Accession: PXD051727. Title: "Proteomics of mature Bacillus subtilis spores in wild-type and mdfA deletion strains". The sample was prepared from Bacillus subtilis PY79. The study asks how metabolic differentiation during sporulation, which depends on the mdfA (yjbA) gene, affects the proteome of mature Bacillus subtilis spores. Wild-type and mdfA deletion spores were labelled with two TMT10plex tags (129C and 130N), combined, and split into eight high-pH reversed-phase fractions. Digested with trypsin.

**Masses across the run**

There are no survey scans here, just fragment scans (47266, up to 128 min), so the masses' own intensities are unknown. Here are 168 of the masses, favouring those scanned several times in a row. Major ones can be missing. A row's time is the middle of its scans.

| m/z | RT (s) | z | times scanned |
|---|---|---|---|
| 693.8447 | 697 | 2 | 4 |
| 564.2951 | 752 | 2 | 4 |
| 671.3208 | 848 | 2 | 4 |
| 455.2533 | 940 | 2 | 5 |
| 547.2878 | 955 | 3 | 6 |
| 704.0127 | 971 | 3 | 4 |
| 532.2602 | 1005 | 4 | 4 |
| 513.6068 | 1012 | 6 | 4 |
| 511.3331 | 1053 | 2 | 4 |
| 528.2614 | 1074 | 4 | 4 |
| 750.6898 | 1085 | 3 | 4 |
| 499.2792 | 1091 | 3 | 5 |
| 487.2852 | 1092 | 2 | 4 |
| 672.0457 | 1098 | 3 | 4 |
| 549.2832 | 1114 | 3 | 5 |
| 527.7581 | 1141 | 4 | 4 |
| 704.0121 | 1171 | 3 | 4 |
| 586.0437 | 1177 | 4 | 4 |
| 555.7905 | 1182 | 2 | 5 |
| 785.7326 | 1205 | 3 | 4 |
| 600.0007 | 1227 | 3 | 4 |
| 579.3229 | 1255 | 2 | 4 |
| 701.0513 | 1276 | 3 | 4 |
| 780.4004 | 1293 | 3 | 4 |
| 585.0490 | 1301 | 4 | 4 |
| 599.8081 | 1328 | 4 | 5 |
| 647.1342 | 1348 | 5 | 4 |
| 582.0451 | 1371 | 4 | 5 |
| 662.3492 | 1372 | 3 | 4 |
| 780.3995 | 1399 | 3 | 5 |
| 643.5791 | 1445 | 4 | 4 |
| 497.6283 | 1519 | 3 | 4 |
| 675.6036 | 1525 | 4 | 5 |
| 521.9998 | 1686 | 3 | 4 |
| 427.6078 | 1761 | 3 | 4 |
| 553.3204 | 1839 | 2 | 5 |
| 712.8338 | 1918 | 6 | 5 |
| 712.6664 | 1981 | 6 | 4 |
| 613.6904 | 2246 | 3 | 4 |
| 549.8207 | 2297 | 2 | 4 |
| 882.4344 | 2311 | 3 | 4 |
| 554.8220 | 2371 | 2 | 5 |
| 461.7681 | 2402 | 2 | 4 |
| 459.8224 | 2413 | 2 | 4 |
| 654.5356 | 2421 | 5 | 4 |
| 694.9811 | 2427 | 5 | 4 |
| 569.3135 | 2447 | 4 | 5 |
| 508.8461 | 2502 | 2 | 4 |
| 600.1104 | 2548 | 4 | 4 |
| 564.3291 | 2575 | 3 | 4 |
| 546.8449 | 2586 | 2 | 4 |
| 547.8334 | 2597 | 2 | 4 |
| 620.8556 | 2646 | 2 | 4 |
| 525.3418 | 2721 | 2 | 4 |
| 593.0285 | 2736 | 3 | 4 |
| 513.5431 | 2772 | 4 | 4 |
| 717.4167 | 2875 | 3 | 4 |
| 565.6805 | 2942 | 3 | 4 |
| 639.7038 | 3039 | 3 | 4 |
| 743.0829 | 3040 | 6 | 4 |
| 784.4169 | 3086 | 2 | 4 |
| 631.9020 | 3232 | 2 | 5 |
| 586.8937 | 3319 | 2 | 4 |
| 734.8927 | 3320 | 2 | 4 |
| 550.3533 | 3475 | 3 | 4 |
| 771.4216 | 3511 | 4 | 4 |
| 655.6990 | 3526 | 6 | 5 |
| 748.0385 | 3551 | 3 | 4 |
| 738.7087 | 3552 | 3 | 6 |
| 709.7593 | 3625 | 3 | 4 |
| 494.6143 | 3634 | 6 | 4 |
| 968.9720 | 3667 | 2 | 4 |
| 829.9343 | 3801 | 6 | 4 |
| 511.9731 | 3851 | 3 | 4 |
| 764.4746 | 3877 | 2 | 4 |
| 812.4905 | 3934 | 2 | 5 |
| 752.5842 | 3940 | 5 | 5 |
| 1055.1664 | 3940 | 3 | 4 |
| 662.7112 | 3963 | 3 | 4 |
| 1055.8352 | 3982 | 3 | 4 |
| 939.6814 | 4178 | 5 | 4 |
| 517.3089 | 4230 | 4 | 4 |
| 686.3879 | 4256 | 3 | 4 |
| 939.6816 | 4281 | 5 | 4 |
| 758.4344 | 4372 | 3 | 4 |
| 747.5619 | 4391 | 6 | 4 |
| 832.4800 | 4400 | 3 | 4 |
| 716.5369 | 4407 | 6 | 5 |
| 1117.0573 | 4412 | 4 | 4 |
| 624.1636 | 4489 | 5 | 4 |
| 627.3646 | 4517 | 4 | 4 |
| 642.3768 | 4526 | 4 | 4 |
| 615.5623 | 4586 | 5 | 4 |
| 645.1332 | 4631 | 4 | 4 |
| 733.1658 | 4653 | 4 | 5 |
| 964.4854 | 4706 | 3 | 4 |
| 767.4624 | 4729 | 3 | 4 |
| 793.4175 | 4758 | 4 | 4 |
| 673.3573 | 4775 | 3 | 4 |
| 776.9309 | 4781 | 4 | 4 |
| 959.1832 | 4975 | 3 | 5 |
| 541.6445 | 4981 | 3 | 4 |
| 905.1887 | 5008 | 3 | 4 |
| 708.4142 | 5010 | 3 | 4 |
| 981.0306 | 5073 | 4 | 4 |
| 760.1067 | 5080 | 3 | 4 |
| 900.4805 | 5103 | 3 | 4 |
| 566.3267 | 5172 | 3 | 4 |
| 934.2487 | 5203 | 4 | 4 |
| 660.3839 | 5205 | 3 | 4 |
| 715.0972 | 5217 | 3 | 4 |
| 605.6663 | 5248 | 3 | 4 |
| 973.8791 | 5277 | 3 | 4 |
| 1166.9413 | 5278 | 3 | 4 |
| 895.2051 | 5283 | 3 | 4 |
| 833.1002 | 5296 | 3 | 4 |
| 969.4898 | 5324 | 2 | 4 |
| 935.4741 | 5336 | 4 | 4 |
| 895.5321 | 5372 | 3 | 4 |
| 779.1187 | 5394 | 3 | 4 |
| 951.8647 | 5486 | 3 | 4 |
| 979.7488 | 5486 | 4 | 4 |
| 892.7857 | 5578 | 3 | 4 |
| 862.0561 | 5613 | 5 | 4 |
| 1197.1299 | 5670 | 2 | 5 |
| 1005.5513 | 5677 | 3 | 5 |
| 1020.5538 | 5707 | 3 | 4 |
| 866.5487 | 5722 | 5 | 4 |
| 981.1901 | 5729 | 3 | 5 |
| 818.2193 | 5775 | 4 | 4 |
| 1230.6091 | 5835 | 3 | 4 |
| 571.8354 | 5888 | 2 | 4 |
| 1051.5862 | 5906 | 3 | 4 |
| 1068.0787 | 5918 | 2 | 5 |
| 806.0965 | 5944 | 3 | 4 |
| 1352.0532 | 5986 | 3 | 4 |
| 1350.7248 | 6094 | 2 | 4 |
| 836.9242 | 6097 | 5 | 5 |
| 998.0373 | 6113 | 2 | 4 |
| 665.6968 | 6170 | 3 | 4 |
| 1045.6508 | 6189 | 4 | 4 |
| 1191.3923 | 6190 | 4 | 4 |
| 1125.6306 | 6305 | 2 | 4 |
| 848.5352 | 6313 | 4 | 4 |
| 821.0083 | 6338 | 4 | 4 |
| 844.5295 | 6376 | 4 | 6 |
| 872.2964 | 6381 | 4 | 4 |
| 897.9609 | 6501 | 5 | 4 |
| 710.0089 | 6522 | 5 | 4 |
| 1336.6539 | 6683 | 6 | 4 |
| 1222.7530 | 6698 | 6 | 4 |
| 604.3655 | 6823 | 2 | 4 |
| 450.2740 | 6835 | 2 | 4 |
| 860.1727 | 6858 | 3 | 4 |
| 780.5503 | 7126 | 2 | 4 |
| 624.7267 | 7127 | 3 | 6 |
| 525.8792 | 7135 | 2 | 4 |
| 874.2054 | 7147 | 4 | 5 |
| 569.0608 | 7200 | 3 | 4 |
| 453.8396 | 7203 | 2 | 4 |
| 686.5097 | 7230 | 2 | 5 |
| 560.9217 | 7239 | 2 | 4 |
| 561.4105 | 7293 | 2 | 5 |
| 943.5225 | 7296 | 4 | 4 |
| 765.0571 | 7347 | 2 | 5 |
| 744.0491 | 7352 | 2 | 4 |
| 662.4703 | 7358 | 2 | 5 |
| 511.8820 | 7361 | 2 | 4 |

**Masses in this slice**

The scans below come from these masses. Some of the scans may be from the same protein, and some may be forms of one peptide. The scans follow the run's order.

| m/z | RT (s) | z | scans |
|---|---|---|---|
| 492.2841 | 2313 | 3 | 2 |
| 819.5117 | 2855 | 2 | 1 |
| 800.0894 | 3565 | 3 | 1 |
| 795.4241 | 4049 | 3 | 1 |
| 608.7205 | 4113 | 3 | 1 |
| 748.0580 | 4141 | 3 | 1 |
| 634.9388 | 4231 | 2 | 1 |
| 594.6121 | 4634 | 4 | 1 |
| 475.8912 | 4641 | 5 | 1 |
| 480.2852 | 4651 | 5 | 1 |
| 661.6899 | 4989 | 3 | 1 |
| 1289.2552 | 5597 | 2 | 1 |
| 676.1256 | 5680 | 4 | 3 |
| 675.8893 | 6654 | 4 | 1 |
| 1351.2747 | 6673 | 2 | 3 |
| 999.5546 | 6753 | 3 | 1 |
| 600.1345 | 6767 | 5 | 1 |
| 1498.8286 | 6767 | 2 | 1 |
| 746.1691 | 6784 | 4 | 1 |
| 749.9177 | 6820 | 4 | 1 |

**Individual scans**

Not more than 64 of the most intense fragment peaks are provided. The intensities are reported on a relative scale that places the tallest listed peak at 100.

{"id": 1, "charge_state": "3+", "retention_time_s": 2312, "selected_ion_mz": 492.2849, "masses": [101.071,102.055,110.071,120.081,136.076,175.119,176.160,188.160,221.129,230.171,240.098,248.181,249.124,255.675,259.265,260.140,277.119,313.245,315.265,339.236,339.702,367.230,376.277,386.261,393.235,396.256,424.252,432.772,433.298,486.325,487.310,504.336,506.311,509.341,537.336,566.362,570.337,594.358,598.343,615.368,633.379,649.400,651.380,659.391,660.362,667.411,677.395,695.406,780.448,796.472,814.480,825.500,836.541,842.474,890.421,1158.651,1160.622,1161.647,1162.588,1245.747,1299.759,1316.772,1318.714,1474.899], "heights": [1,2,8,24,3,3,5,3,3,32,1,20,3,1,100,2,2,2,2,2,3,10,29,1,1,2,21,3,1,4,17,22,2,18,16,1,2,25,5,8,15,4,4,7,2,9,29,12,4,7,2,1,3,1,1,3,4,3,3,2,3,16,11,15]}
Sequence: [TMT6plex]-HGLGTFEQK[TMT6plex] (secure, 99%)
Source protein: Uncharacterized protein YurZ (yurZ, O32166)
Labelled peaks:
y1	376.277
y2	504.336
y3	633.379
y4	780.448
b1	367.230
b2	424.252
b3	537.336
b4	594.358
b5	695.406
b6	842.474
y2-H2O	486.325
y2-NH3	487.310
y3-H2O	615.368
b5-H2O	677.395
a1	339.236
a2	396.256
a3	509.341
a4	566.362
a5	667.411
a6	814.480
internal-TF-CO	221.129
internal-TF	249.124
internal-FE	277.119
immonium Q	101.071
immonium E	102.055
immonium H	110.071
immonium F	120.081
tag ion	230.171

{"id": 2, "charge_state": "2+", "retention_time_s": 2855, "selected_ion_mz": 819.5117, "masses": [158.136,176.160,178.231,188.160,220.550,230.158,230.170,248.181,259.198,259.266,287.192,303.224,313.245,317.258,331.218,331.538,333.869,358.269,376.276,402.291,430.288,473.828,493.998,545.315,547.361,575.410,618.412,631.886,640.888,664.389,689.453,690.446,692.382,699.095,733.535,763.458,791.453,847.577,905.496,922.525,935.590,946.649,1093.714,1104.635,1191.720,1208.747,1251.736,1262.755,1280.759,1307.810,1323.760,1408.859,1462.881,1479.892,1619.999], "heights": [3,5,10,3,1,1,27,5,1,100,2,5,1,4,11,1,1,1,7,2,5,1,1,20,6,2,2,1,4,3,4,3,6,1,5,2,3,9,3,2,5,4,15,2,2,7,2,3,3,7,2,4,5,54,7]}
Sequence: [TMT6plex]-TVDFVNK[TMT6plex]K[TMT6plex] (secure, 99%)
Source protein: Glucose-6-phosphate isomerase (pgi, P80860)
Labelled peaks:
y1	376.276
y2	733.535
y3	847.577
y4	946.649
y4++	473.828
y5	1093.714
y5++	547.361
y6	1208.747
y7	1307.810
b1	331.218
b2	430.288
b3	545.315
b4	692.382
b5	791.453
b6	905.496
b7	1262.755
b7++	631.886
y1-H2O	358.269
y6-NH3	1191.720
a1	303.224
a2	402.291
a4	664.389
a5	763.458
tag ion	230.170

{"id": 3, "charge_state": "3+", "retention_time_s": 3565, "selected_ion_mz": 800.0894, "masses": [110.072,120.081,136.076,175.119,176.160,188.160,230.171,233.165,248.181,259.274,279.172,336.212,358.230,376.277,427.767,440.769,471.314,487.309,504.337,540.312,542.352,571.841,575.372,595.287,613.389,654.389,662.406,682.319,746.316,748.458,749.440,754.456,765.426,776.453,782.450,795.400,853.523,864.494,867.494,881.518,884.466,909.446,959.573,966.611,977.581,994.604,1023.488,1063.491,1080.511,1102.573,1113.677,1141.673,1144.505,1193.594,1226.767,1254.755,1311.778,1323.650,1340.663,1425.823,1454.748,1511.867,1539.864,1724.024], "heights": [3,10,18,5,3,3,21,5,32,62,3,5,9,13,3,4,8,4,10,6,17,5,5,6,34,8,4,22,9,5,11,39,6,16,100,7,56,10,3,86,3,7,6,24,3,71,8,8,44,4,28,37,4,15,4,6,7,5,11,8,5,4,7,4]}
Sequence: [TMT6plex]-RGNPQVIFIGNNISSSYM[Oxidation]R (secure, 99%)
Source protein: Glucose-6-phosphate isomerase (pgi, P80860)
Labelled peaks:
y1	175.119
y6	746.316
y10	1144.505
b3++	279.172
b4	654.389
b5	782.450
b6	881.518
b7	994.604
b8	1141.673
b9	1254.755
b10	1311.778
b11	1425.823
b12	1539.864
y5-CH4SO	595.287
y6-CH4SO	682.319
y7-CH4SO	795.400
y8-CH4SO	909.446
y9-CH4SO	1023.488
y10-CH4SO	1080.511
y11-CH4SO	1193.594
y12-CH4SO	1340.663
b3-NH3	540.312
b5-NH3	765.426
b6-NH3	864.494
b7-NH3	977.581
a5	754.456
a6	853.523
a7	966.611
a8	1113.677
a9	1226.767
a12	1511.867
immonium F	120.081
immonium Y	136.076
tag ion	230.171

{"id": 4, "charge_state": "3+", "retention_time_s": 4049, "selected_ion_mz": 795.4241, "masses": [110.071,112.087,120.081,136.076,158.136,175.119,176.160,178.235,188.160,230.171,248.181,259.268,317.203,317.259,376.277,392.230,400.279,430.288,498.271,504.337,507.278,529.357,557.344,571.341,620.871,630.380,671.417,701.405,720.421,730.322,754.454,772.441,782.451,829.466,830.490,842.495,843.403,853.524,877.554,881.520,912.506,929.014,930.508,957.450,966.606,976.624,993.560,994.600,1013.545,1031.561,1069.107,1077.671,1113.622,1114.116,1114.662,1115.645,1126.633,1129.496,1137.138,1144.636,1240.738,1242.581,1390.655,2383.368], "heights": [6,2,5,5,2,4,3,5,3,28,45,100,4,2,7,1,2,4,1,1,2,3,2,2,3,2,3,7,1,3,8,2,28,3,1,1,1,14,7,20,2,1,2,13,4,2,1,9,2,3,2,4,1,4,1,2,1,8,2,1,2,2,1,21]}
Sequence: [TMT6plex]-RGNPQVIFIGN[Deamidated]NISSSYMR at M+1 (probable, 90%)
Source protein: Glucose-6-phosphate isomerase (pgi, P80860)
Labelled peaks:
y1	175.119
y6	730.322
y7	843.403
y8	957.450
y10	1129.496
y11	1242.581
b3	557.344
b5	782.451
b6	881.520
b7	994.600
b8++	571.341
a5	754.454
a6	853.524
a7	966.606
immonium R-NH3	112.087
immonium F	120.081
immonium Y	136.076
tag ion	230.171

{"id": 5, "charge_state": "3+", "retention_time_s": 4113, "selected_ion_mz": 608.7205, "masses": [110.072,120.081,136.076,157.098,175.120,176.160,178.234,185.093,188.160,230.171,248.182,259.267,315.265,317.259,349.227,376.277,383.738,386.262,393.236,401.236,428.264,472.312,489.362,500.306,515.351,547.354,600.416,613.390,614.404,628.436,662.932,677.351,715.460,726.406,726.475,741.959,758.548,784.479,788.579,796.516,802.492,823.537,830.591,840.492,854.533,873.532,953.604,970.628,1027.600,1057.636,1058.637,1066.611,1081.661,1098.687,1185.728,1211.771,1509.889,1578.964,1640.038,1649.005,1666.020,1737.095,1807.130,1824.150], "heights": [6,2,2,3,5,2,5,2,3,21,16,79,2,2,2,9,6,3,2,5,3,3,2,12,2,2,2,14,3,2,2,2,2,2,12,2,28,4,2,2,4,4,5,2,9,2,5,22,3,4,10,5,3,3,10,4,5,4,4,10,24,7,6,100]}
Sequence: [TMT6plex]-GNVLLQPDILK[TMT6plex]R (secure, 99%)
Source protein: Transcriptional regulatory protein YdfI (ydfI, P96686)
Labelled peaks:
y1	175.120
y4	758.548
y6	970.628
y7	1098.687
y8	1211.771
y9++	662.932
b2	401.236
b3	500.306
b4	613.390
b5	726.475
b6	854.533
b8	1066.611
y2-NH3	515.351
y3-NH3	628.436
y6-NH3	953.604
y7-NH3	1081.661
a3	472.312
precursor	1824.150
internal-PDILK[TMT6plex]	796.516
tag ion	230.171

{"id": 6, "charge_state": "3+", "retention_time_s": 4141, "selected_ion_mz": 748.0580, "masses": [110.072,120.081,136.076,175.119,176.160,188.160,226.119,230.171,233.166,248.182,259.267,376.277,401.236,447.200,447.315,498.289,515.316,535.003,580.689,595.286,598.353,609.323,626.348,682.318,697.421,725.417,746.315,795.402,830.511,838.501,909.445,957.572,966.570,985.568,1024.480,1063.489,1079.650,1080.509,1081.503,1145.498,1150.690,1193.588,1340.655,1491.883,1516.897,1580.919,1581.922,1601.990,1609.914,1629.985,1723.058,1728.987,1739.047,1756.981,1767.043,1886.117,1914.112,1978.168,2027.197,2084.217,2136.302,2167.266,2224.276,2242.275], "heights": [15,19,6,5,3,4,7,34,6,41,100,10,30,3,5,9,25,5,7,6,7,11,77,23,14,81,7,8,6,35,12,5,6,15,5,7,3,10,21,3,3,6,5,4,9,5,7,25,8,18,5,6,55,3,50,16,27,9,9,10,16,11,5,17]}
Against scan 3, this peptide measures about 156.09 Da lighter. The peaks in common include that scan's y1 and y6. Moved by the same mass: scan 3's b4 to 498.289 (b3 here), b5 to 626.348 (b4 here), b6 to 725.417 (b5 here), b7 to 838.501 (b6 here), b8 to 985.568 (b7 here).
Sequence: [TMT6plex]-GNPQVIFIGNNISSSYM[Oxidation]R (probable, 90%)
Source protein: Glucose-6-phosphate isomerase (pgi, P80860)
Labelled peaks:
y1	175.119
y6	746.315
b2	401.236
b3	498.289
b4	626.348
b5	725.417
b6	838.501
b7	985.568
y5-CH4SO	595.286
y6-CH4SO	682.318
y7-CH4SO	795.402
y8-CH4SO	909.445
y10-CH4SO	1080.509
y11-CH4SO	1193.588
y12-CH4SO	1340.655
b4-NH3	609.323
a4	598.353
a5	697.421
a7	957.572
immonium F	120.081
immonium Y	136.076
tag ion	230.171

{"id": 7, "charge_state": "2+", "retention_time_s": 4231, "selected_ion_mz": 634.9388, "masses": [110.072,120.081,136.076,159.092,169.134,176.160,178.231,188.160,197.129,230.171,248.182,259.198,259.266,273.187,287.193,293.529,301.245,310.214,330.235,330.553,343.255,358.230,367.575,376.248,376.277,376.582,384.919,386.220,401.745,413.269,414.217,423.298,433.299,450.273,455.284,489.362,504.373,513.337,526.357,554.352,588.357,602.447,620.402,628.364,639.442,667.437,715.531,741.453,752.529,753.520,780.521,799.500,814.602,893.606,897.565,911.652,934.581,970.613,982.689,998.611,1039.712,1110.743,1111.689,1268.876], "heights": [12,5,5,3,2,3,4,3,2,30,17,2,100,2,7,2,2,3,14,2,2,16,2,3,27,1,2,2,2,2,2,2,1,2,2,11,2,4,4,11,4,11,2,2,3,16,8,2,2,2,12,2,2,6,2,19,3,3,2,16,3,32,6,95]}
Sequence: [TMT6plex]-GAPVLLIK[TMT6plex] (secure, 99%)
Source protein: HTH-type transcriptional repressor NagR (nagR, O34817)
Labelled peaks:
y1	376.277
y2	489.362
y3	602.447
y4	715.531
y5	814.602
y6	911.652
y7	982.689
b1	287.193
b2	358.230
b3	455.284
b4	554.352
b5	667.437
b6	780.521
b7	893.606
a1	259.198
a2	330.235
a4	526.357
a5	639.442
a6	752.529
precursor	1268.876
internal-PVL	310.214
internal-PVLL	423.298
tag ion	230.171

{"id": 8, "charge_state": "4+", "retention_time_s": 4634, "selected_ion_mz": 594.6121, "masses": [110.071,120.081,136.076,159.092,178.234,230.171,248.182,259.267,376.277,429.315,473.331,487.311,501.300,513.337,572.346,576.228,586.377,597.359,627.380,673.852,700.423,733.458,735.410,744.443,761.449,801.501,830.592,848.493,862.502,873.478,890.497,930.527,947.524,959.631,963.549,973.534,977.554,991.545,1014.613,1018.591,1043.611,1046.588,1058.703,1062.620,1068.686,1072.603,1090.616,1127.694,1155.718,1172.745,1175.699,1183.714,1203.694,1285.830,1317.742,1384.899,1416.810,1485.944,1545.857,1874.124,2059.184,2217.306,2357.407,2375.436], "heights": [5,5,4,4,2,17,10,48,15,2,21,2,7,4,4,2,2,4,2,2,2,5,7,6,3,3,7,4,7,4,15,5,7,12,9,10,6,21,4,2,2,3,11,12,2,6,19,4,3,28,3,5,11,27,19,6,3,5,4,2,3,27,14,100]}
Sequence: [TMT6plex]-RDLFETVLNVEK[TMT6plex]PK[TMT6plex] (secure, 99%)
Source protein: Glucose-6-phosphate isomerase (pgi, P80860)
Labelled peaks:
y1	376.277
y2	473.331
y3	830.592
y4	959.631
y5	1058.703
y6	1172.745
y7	1285.830
y8	1384.899
y9	1485.944
b2	501.300
b4	761.449
b5	890.497
b6	991.545
b7	1090.616
b8	1203.694
b9	1317.742
b10	1416.810
b11	1545.857
y6-NH3	1155.718
b3-NH3	597.359
b5-NH3	873.478
b6-H2O	973.534
b7-H2O	1072.603
a4	733.458
a5	862.502
a6	963.549
a7	1062.620
a8	1175.699
precursor	2375.436
internal-EK[TMT6plex]	487.311
internal-VEK[TMT6plex]	586.377
internal-NVEK[TMT6plex]	700.423
immonium F	120.081
tag ion	230.171

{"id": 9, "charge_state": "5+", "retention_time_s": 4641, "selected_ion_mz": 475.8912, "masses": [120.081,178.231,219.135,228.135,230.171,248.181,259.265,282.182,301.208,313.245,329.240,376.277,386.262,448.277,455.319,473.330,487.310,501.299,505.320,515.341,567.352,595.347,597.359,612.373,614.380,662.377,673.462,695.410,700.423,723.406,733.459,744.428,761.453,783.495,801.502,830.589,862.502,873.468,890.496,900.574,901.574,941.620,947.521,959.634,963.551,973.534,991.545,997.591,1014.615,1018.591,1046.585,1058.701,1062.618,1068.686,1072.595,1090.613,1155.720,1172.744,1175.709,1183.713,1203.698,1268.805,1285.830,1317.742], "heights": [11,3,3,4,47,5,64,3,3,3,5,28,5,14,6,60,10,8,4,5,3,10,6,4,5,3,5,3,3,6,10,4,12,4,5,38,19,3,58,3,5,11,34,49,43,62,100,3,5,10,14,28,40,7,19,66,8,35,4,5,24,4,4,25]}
The same neutral mass as scan 8, in a different charge state and at about the same time. Shared peaks include that scan's b9, y1, y2, y3, y4, y5, y6 and y7.
Sequence: [TMT6plex]-RDLFETVLNVEK[TMT6plex]PK[TMT6plex] (secure, 99%)
Source protein: Glucose-6-phosphate isomerase (pgi, P80860)
Labelled peaks:
y1	376.277
y2	473.330
y3	830.589
y4	959.634
y5	1058.701
y6	1172.744
y7	1285.830
b2	501.299
b3	614.380
b4	761.453
b5	890.496
b6	991.545
b7	1090.613
b8	1203.698
b9	1317.742
y2-H2O	455.319
y4-H2O	941.620
y6-NH3	1155.720
y7-NH3	1268.805
b3-NH3	597.359
b4-NH3	744.428
b5-NH3	873.468
b6-H2O	973.534
b7-H2O	1072.595
a4	733.459
a5	862.502
a6	963.551
a7	1062.618
a8	1175.709
internal-LN	228.135
internal-EK[TMT6plex]	487.310
internal-NVEK[TMT6plex]	700.423
immonium F	120.081
tag ion	230.171

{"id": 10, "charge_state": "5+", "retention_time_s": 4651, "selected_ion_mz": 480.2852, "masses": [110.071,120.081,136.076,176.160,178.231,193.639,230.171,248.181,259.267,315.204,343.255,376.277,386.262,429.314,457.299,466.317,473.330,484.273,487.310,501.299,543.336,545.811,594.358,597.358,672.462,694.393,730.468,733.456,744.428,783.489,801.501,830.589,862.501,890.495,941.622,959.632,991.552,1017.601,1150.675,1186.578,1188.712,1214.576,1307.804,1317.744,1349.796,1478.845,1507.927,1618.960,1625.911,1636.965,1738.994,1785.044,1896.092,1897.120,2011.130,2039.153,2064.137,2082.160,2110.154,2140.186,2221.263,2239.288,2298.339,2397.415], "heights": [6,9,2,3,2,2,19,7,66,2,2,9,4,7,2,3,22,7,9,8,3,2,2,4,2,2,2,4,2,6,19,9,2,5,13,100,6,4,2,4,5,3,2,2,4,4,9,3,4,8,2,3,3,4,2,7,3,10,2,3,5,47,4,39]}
Against scan 9, this peptide measures about 21.97 Da heavier. Shared peaks include scan 9's b2, b5, b6, b9, y1, y2 and y3. Shifted by that mass: that scan's y7 to 1307.804.
Sequence: [TMT6plex]-RDLFETVLNVEK[TMT6plex]PK[TMT6plex] with a sodium ion in place of a proton (+21.982 Da); the site is not settled (probable, 90%)
Source protein: Glucose-6-phosphate isomerase (pgi, P80860)
Labelled peaks:
y1	376.277
y2	473.330
y3	830.589
y7	1307.804
y9	1507.927
y10	1636.965
y12	1897.120
b1++	193.639
b2	501.299
b5	890.495
b6	991.552
b7++	545.811
b9	1317.744
y10-H2O	1618.960
b2-NH3	484.273
b3-NH3	597.358
b4-NH3	744.428
a5	862.501
precursor	2397.415
immonium F	120.081
tag ion	230.171

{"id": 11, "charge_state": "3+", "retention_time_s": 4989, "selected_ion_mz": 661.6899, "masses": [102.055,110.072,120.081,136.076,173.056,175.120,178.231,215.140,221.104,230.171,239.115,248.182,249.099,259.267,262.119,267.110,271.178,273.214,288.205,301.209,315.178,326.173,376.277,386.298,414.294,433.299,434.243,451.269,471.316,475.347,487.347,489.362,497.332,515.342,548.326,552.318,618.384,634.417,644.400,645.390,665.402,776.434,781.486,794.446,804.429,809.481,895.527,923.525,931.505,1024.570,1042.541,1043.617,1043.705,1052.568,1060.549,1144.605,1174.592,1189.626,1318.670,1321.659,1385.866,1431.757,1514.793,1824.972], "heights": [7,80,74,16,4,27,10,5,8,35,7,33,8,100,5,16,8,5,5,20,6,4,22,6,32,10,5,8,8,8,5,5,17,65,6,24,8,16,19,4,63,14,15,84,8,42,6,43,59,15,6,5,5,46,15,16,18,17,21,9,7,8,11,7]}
Sequence: [TMT6plex]-ALTFFNEHELTYLR (secure, 99%)
Source protein: Glucose-6-phosphate isomerase (pgi, P80860)
Labelled peaks:
y1	175.120
y2	288.205
y3	451.269
y4	552.318
y5	665.402
y6	794.446
y7	931.505
y8	1060.549
y9	1174.592
y10	1321.659
b1	301.209
b2	414.294
b3	515.342
b5	809.481
b6	923.525
b7	1052.568
b8	1189.626
b9	1318.670
b10	1431.757
y2-NH3	271.178
y3-NH3	434.243
y6-H2O	776.434
y8-H2O	1042.541
b3-H2O	497.332
b4-H2O	644.400
b11-H2O	1514.793
a1	273.214
a2	386.298
a3	487.347
a5	781.486
a6	895.527
a7	1024.570
internal-LT	215.140
internal-EH-CO	239.115
internal-EH-H2O	249.099
internal-FN	262.119
internal-EH	267.110
immonium E	102.055
immonium H	110.072
immonium F	120.081
immonium Y	136.076
tag ion	230.171

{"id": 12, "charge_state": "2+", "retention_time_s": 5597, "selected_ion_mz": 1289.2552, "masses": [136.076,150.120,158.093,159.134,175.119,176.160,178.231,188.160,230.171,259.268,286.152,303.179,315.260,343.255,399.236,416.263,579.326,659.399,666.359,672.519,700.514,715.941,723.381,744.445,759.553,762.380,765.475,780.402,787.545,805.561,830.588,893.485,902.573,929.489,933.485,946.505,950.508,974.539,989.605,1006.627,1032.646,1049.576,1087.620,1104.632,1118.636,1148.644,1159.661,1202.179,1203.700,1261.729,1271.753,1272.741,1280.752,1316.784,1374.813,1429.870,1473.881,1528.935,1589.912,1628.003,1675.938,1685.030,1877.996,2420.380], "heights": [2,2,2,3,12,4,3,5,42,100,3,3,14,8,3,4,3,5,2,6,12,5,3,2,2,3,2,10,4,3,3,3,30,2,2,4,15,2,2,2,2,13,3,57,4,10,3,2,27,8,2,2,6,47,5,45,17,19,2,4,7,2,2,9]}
Sequence: [TMT6plex]-IK[TMT6plex]SDSDVLLVVGIGGSYLGAR (secure, 99%)
Source protein: Glucose-6-phosphate isomerase (pgi, P80860)
Labelled peaks:
y1	175.119
y3	303.179
y4	416.263
y5	579.326
y6	666.359
y7	723.381
y8	780.402
y9	893.485
y10	950.508
y11	1049.576
y12	1148.644
y13	1261.729
y14	1374.813
y15	1473.881
y17	1675.938
y19	1877.996
b1	343.255
b2	700.514
b3	787.545
b4	902.573
b5	989.605
b6	1104.632
b7	1203.700
b8	1316.784
b9	1429.870
b10	1528.935
b11	1628.003
b12	1685.030
y1-NH3	158.093
y3-NH3	286.152
y4-NH3	399.236
y10-NH3	933.485
a1	315.260
a2	672.519
a3	759.553
precursor-NH3++	1280.752
immonium Y	136.076
tag ion	230.171

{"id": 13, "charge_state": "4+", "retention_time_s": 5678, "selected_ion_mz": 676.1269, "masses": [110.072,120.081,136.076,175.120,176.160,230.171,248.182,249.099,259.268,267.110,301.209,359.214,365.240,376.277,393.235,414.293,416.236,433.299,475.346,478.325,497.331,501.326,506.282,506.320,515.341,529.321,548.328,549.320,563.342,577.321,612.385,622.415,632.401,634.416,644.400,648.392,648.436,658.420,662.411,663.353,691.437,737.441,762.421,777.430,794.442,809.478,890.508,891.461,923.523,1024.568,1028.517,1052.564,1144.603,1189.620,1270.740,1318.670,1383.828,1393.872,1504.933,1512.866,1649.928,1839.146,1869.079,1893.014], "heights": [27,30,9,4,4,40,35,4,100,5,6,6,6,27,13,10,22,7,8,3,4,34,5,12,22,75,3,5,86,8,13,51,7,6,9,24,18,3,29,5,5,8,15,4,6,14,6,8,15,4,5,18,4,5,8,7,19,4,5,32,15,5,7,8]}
Against scan 11, this peptide measures about 718.43 Da heavier. Recurring here: scan 11's b1, b2, b3, b5, b6, b7, b8 and b9. Moved by the same mass: that scan's y4 to 1270.740 (y8 here), y5 to 1383.828 (y9 here), y6 to 1512.866 (y10 here), y7 to 1649.928 (y11 here), y9 to 1893.014 (y13 here).
Sequence: [TMT6plex]-ALTFFNEHELTYLRDFVK[TMT6plex] (secure, 99%)
Source protein: Glucose-6-phosphate isomerase (pgi, P80860)
Labelled peaks:
y1	376.277
y2	475.346
y3	622.415
y4	737.441
y8	1270.740
y9	1383.828
y10	1512.866
y11	1649.928
y13	1893.014
y16++	1144.603
b1	301.209
b2	414.293
b3	515.341
b4	662.411
b5	809.478
b6	923.523
b7	1052.564
b8	1189.620
b9	1318.670
b3-H2O	497.331
b4-H2O	644.400
a4	634.416
a7	1024.568
immonium H	110.072
immonium F	120.081
immonium Y	136.076
tag ion	230.171

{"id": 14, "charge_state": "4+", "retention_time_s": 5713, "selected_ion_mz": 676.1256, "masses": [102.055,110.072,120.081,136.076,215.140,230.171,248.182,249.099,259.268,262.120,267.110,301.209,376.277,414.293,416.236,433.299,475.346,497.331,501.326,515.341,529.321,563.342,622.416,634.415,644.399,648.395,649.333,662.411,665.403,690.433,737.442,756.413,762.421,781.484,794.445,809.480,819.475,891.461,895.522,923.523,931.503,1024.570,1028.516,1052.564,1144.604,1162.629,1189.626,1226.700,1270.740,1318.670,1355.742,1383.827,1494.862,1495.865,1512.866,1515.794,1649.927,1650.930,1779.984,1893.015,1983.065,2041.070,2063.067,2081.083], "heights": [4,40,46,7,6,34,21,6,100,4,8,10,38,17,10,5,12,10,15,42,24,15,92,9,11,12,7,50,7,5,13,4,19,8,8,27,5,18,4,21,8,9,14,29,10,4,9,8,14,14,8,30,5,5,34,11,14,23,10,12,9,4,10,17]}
The same precursor as scan 13. Recurring here: scan 13's y3, y4, y8, y9, y10, y11, y13 and y16++.
Sequence: [TMT6plex]-ALTFFNEHELTYLRDFVK[TMT6plex] (secure, 99%)
Source protein: Glucose-6-phosphate isomerase (pgi, P80860)
Labelled peaks:
y1	376.277
y2	475.346
y3	622.416
y4	737.442
y8	1270.740
y9	1383.827
y10	1512.866
y11	1649.927
y13	1893.015
y16++	1144.604
b1	301.209
b2	414.293
b3	515.341
b4	662.411
b5	809.480
b6	923.523
b7	1052.564
b8	1189.626
b9	1318.670
y10-H2O	1494.862
b3-H2O	497.331
b4-H2O	644.399
b15-NH3	2063.067
a4	634.415
a5	781.484
a6	895.522
a7	1024.570
internal-LT	215.140
internal-EH-H2O	249.099
internal-FN	262.120
internal-EH	267.110
immonium E	102.055
immonium H	110.072
immonium F	120.081
immonium Y	136.076
tag ion	230.171
y10-H2O iso1	1495.865
y11 iso1	1650.930

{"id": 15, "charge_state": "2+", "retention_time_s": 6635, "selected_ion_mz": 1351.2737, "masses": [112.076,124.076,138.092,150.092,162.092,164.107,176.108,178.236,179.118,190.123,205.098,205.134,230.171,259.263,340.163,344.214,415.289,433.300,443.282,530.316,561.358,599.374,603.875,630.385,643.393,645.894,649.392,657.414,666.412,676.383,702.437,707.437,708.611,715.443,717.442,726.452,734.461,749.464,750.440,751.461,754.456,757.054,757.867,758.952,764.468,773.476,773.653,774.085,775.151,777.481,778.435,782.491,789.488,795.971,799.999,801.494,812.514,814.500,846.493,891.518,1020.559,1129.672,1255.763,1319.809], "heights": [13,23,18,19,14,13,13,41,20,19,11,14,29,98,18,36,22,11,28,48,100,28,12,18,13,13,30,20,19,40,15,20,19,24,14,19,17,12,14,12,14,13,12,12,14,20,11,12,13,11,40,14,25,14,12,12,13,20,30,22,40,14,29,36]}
Sequence: [TMT6plex]-NVSFTLEPNQIVGLIGLN[Deamidated]GAGK[TMT6plex] at M+1 (uncertain, 55%)
Source protein: ABC-type transporter ATP-binding protein EcsA (ecsA, P55339), if the peptide is right
Labelled peaks:
y2	433.300
y4	561.358
y5	676.383
y7	846.493
y10	1129.672
b1	344.214
b2	443.282
b3	530.316
b5	778.435
b6	891.518
b7	1020.559
a2	415.289
a5	750.440
internal-PNQ	340.163
tag ion	230.171

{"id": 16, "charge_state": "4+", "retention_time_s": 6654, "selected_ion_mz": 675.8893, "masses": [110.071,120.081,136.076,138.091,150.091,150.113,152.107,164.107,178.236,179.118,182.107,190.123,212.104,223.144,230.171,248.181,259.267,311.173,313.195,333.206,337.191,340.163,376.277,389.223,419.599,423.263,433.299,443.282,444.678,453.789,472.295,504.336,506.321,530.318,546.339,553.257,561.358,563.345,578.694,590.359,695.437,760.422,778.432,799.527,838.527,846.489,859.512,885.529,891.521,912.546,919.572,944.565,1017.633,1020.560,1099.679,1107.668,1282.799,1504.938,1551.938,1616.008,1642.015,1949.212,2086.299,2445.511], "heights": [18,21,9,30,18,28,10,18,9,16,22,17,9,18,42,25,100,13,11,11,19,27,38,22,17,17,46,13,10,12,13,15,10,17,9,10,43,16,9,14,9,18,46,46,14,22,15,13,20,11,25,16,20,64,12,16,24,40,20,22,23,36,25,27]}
Sequence: [TMT6plex]-NVSFTLEPNQIVGLIGLN[Deamidated]GAGK[TMT6plex] (probable, 85%)
Source protein: ABC-type transporter ATP-binding protein EcsA (ecsA, P55339)
Labelled peaks:
y1	376.277
y2	433.299
y3	504.336
y4	561.358
y7	846.489
b2	443.282
b3	530.318
b5	778.432
b6	891.521
b7	1020.560
b5-H2O	760.422
internal-PNQ	340.163
immonium F	120.081
tag ion	230.171

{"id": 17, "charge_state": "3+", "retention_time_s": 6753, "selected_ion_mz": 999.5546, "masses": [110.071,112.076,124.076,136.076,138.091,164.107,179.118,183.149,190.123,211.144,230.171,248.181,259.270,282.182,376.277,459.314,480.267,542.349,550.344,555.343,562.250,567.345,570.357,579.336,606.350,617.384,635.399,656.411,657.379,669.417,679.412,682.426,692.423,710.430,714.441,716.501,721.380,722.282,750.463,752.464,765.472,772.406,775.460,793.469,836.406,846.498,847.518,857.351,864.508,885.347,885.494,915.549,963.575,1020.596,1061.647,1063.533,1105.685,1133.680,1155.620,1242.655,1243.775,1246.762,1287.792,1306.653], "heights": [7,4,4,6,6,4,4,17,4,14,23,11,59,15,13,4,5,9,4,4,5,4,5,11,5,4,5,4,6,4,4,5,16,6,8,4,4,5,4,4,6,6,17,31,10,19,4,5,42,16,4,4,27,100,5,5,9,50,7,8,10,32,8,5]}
Sequence: [TMT6plex]-YSVLTAVGLLPIAVSGVNIDDM[Oxidation]M[Oxidation]K[TMT6plex] (probable, 90%)
Source protein: Glucose-6-phosphate isomerase (pgi, P80860)
Labelled peaks:
y1	376.277
b2	480.267
b3	579.336
b4	692.423
b5	793.469
b6	864.508
b7	963.575
b8	1020.596
b9	1133.680
b10	1246.762
y2-CH4SO	459.314
y3-CH4SO	606.350
y4-CH4SO	721.380
y5-CH4SO	836.406
y7-CH4SO	1063.533
y10-CH4SO	1306.653
b5-H2O	775.460
b6-H2O	846.498
a5	765.472
a9	1105.685
internal-LP-CO	183.149
internal-LP	211.144
internal-PIA	282.182
immonium Y	136.076
tag ion	230.171

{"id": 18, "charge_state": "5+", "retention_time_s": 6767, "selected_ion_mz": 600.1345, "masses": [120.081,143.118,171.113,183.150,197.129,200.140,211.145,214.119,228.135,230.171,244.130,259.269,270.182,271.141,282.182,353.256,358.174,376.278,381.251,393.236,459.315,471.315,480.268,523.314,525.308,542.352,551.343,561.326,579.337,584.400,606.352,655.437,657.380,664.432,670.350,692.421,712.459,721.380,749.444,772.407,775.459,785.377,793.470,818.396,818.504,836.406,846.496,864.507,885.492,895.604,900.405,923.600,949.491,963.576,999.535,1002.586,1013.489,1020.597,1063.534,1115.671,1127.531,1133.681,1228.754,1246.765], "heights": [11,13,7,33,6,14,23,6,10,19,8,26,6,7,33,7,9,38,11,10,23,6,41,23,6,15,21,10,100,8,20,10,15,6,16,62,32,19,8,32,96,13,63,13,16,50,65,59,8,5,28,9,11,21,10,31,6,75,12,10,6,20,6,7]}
Same neutral mass as scan 17, at another charge and at about the same time. Recurring here: that scan's b4, b5, b6, b7, b8, b9, b10 and y1.
Sequence: [TMT6plex]-YSVLTAVGLLPIAVSGVNIDDM[Oxidation]M[Oxidation]K[TMT6plex] (secure, 99%)
Source protein: Glucose-6-phosphate isomerase (pgi, P80860)
Labelled peaks:
y1	376.278
y2	523.314
y3	670.350
y4	785.377
y5	900.405
y6	1013.489
y7	1127.531
b1	393.236
b2	480.268
b3	579.337
b4	692.421
b5	793.470
b6	864.507
b7	963.576
b8	1020.597
b9	1133.681
b10	1246.765
y2-CH4SO	459.315
y3-CH4SO	606.352
y4-CH4SO	721.380
y5-CH4SO	836.406
y6-CH4SO	949.491
y7-CH4SO	1063.534
b3-H2O	561.326
b5-H2O	775.459
b6-H2O	846.496
b8-H2O	1002.586
b9-H2O	1115.671
b10-H2O	1228.754
a3	551.343
internal-AV-CO	143.118
internal-AV	171.113
internal-LP-CO	183.150
internal-NI-CO	200.140
internal-LP	211.145
internal-VN	214.119
internal-NI	228.135
internal-VSG	244.130
internal-VGL	270.182
internal-GVN	271.141
internal-PIA	282.182
internal-SGVN	358.174
internal-GLLP	381.251
internal-PIAVSG	525.308
tag ion	230.171

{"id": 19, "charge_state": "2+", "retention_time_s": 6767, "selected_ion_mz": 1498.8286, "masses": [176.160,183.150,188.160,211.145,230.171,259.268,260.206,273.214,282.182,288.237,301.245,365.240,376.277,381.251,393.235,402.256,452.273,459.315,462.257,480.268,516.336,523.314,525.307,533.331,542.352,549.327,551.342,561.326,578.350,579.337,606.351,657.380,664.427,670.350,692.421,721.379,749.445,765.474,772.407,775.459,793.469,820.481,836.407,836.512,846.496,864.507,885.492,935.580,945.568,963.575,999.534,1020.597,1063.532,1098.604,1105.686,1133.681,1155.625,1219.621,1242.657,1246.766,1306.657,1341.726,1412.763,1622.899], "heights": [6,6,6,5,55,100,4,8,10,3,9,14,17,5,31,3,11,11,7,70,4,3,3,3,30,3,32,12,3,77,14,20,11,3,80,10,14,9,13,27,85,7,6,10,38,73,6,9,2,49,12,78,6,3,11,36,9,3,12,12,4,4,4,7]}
The same neutral mass as scan 17, at another charge and at about the same time. Recurring here: that scan's b4, b5, b6, b7, b8, b9, b10 and y1.
Sequence: [TMT6plex]-YSVLTAVGLLPIAVSGVNIDDM[Oxidation]M[Oxidation]K[TMT6plex] (secure, 99%)
Source protein: Glucose-6-phosphate isomerase (pgi, P80860)
Labelled peaks:
y1	376.277
y2	523.314
y3	670.350
b1	393.235
b2	480.268
b3	579.337
b4	692.421
b5	793.469
b6	864.507
b7	963.575
b8	1020.597
b9	1133.681
b10	1246.766
y2-CH4SO	459.315
y3-CH4SO	606.351
y4-CH4SO	721.379
y5-CH4SO	836.407
y7-CH4SO	1063.532
y9-CH4SO	1219.621
y10-CH4SO	1306.657
b2-H2O	462.257
b3-H2O	561.326
b5-H2O	775.459
b6-H2O	846.496
b7-H2O	945.568
a1	365.240
a2	452.273
a3	551.342
a4	664.427
a5	765.474
a6	836.512
a7	935.580
a9	1105.686
internal-LP-CO	183.150
internal-LP	211.145
internal-PIA	282.182
internal-GLLP	381.251
internal-PIAVSG	525.307
tag ion	230.171

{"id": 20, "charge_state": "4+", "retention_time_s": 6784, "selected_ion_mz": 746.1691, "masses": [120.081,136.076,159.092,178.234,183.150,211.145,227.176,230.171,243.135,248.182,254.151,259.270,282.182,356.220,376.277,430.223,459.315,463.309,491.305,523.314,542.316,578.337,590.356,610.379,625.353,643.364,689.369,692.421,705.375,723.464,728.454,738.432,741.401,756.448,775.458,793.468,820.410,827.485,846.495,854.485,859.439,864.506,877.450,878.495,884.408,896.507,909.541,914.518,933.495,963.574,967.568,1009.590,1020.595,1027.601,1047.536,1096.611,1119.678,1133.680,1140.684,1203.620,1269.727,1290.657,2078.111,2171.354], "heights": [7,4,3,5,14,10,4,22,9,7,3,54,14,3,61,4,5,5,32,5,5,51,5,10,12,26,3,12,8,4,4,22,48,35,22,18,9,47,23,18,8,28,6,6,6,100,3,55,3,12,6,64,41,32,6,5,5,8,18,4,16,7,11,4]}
Sequence: [TMT6plex]-YSVLTAVGLLPIAVSGVNIDDMM[Oxidation]K[TMT6plex] at M+1 (probable, 85%)
Source protein: Glucose-6-phosphate isomerase (pgi, P80860)
Labelled peaks:
y1	376.277
y2	523.314
y5	884.408
b4	692.421
b5	793.468
b6	864.506
b7	963.574
b8	1020.595
b9	1133.680
y2-CH4SO	459.315
y3-CH4SO	590.356
y5-CH4SO	820.410
y6-CH4SO	933.495
y7-CH4SO	1047.536
y9-CH4SO	1203.620
y10-CH4SO	1290.657
y14-NH3++	859.439
b5-H2O	775.458
b6-H2O	846.495
internal-PIA	282.182
immonium Y	136.076
tag ion	230.171

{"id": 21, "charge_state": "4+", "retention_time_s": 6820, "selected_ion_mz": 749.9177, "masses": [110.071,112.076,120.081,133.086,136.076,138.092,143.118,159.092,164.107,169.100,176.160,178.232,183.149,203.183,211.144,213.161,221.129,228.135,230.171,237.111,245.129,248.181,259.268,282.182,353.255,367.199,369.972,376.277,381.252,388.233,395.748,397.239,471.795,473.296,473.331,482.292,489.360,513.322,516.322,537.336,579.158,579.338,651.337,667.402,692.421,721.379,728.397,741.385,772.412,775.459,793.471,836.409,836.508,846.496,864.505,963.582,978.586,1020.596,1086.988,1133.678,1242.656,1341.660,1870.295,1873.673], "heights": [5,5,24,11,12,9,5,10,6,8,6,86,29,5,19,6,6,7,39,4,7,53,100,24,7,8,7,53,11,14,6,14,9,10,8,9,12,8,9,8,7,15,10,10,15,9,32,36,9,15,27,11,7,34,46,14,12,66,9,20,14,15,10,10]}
Same neutral mass as scan 17, at another charge. Shared peaks include scan 17's b3, b4, b5, b6, b7, b8, b9 and y1.
Sequence: [TMT6plex]-YSVLTAVGLLPIAVSGVNIDDM[Oxidation]M[Oxidation]K[TMT6plex] (probable, 90%)
Source protein: Glucose-6-phosphate isomerase (pgi, P80860)
Labelled peaks:
y1	376.277
b3	579.338
b4	692.421
b5	793.471
b6	864.505
b7	963.582
b8	1020.596
b9	1133.678
y4-CH4SO	721.379
y5-CH4SO	836.409
b5-H2O	775.459
b6-H2O	846.496
a6	836.508
internal-AVG	228.135
internal-PIA	282.182
internal-GLLP	381.252
immonium Y	136.076
tag ion	230.171

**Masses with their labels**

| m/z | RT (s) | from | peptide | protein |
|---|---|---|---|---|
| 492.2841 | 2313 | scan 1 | [TMT6plex]-HGLGTFEQK[TMT6plex] | yurZ |
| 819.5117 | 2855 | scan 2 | [TMT6plex]-TVDFVNK[TMT6plex]K[TMT6plex] | pgi |
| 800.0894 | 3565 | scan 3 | [TMT6plex]-RGNPQVIFIGNNISSSYM[Oxidation]R | pgi |
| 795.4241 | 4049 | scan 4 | [TMT6plex]-RGNPQVIFIGN[Deamidated]NISSSYMR at M+1 | pgi |
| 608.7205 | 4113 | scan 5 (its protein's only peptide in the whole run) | [TMT6plex]-GNVLLQPDILK[TMT6plex]R | ydfI (rests on one peptide) |
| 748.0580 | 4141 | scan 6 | [TMT6plex]-GNPQVIFIGNNISSSYM[Oxidation]R | pgi |
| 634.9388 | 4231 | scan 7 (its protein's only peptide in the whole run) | [TMT6plex]-GAPVLLIK[TMT6plex] | nagR (rests on one peptide) |
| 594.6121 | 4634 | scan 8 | [TMT6plex]-RDLFETVLNVEK[TMT6plex]PK[TMT6plex] | pgi |
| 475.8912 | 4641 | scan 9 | [TMT6plex]-RDLFETVLNVEK[TMT6plex]PK[TMT6plex] | pgi |
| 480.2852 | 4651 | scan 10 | [TMT6plex]-RDLFETVLNVEK[TMT6plex]PK[TMT6plex], carrying a sodium ion in place of a proton (+21.982 Da) at an undetermined site | pgi |
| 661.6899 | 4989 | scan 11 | [TMT6plex]-ALTFFNEHELTYLR | pgi |
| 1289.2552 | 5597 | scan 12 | [TMT6plex]-IK[TMT6plex]SDSDVLLVVGIGGSYLGAR | pgi |
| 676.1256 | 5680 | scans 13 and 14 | [TMT6plex]-ALTFFNEHELTYLRDFVK[TMT6plex] | pgi |
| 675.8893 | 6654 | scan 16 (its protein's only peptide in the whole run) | [TMT6plex]-NVSFTLEPNQIVGLIGLN[Deamidated]GAGK[TMT6plex] | ecsA (rests on one peptide) |
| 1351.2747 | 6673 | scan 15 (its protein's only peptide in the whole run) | [TMT6plex]-NVSFTLEPNQIVGLIGLN[Deamidated]GAGK[TMT6plex] at M+1 (uncertain) | ecsA, if the peptide is right (rests on one peptide) |
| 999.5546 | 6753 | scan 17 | [TMT6plex]-YSVLTAVGLLPIAVSGVNIDDM[Oxidation]M[Oxidation]K[TMT6plex] | pgi |
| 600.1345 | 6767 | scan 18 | [TMT6plex]-YSVLTAVGLLPIAVSGVNIDDM[Oxidation]M[Oxidation]K[TMT6plex] | pgi |
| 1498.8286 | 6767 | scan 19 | [TMT6plex]-YSVLTAVGLLPIAVSGVNIDDM[Oxidation]M[Oxidation]K[TMT6plex] | pgi |
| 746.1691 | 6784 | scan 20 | [TMT6plex]-YSVLTAVGLLPIAVSGVNIDDMM[Oxidation]K[TMT6plex] at M+1 | pgi |
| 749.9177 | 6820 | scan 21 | [TMT6plex]-YSVLTAVGLLPIAVSGVNIDDM[Oxidation]M[Oxidation]K[TMT6plex] | pgi |

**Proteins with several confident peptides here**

- Scans 2, 3, 4, 6, 8, 9, 10, 11, 12, 13, 14, 17, 18, 19, 20 and 21: 8 peptides of Glucose-6-phosphate isomerase (pgi, P80860). These scans cover residues 11-28, 69-89, 108-126, 208-231, 322-335 and 357-364 of its 450 residues.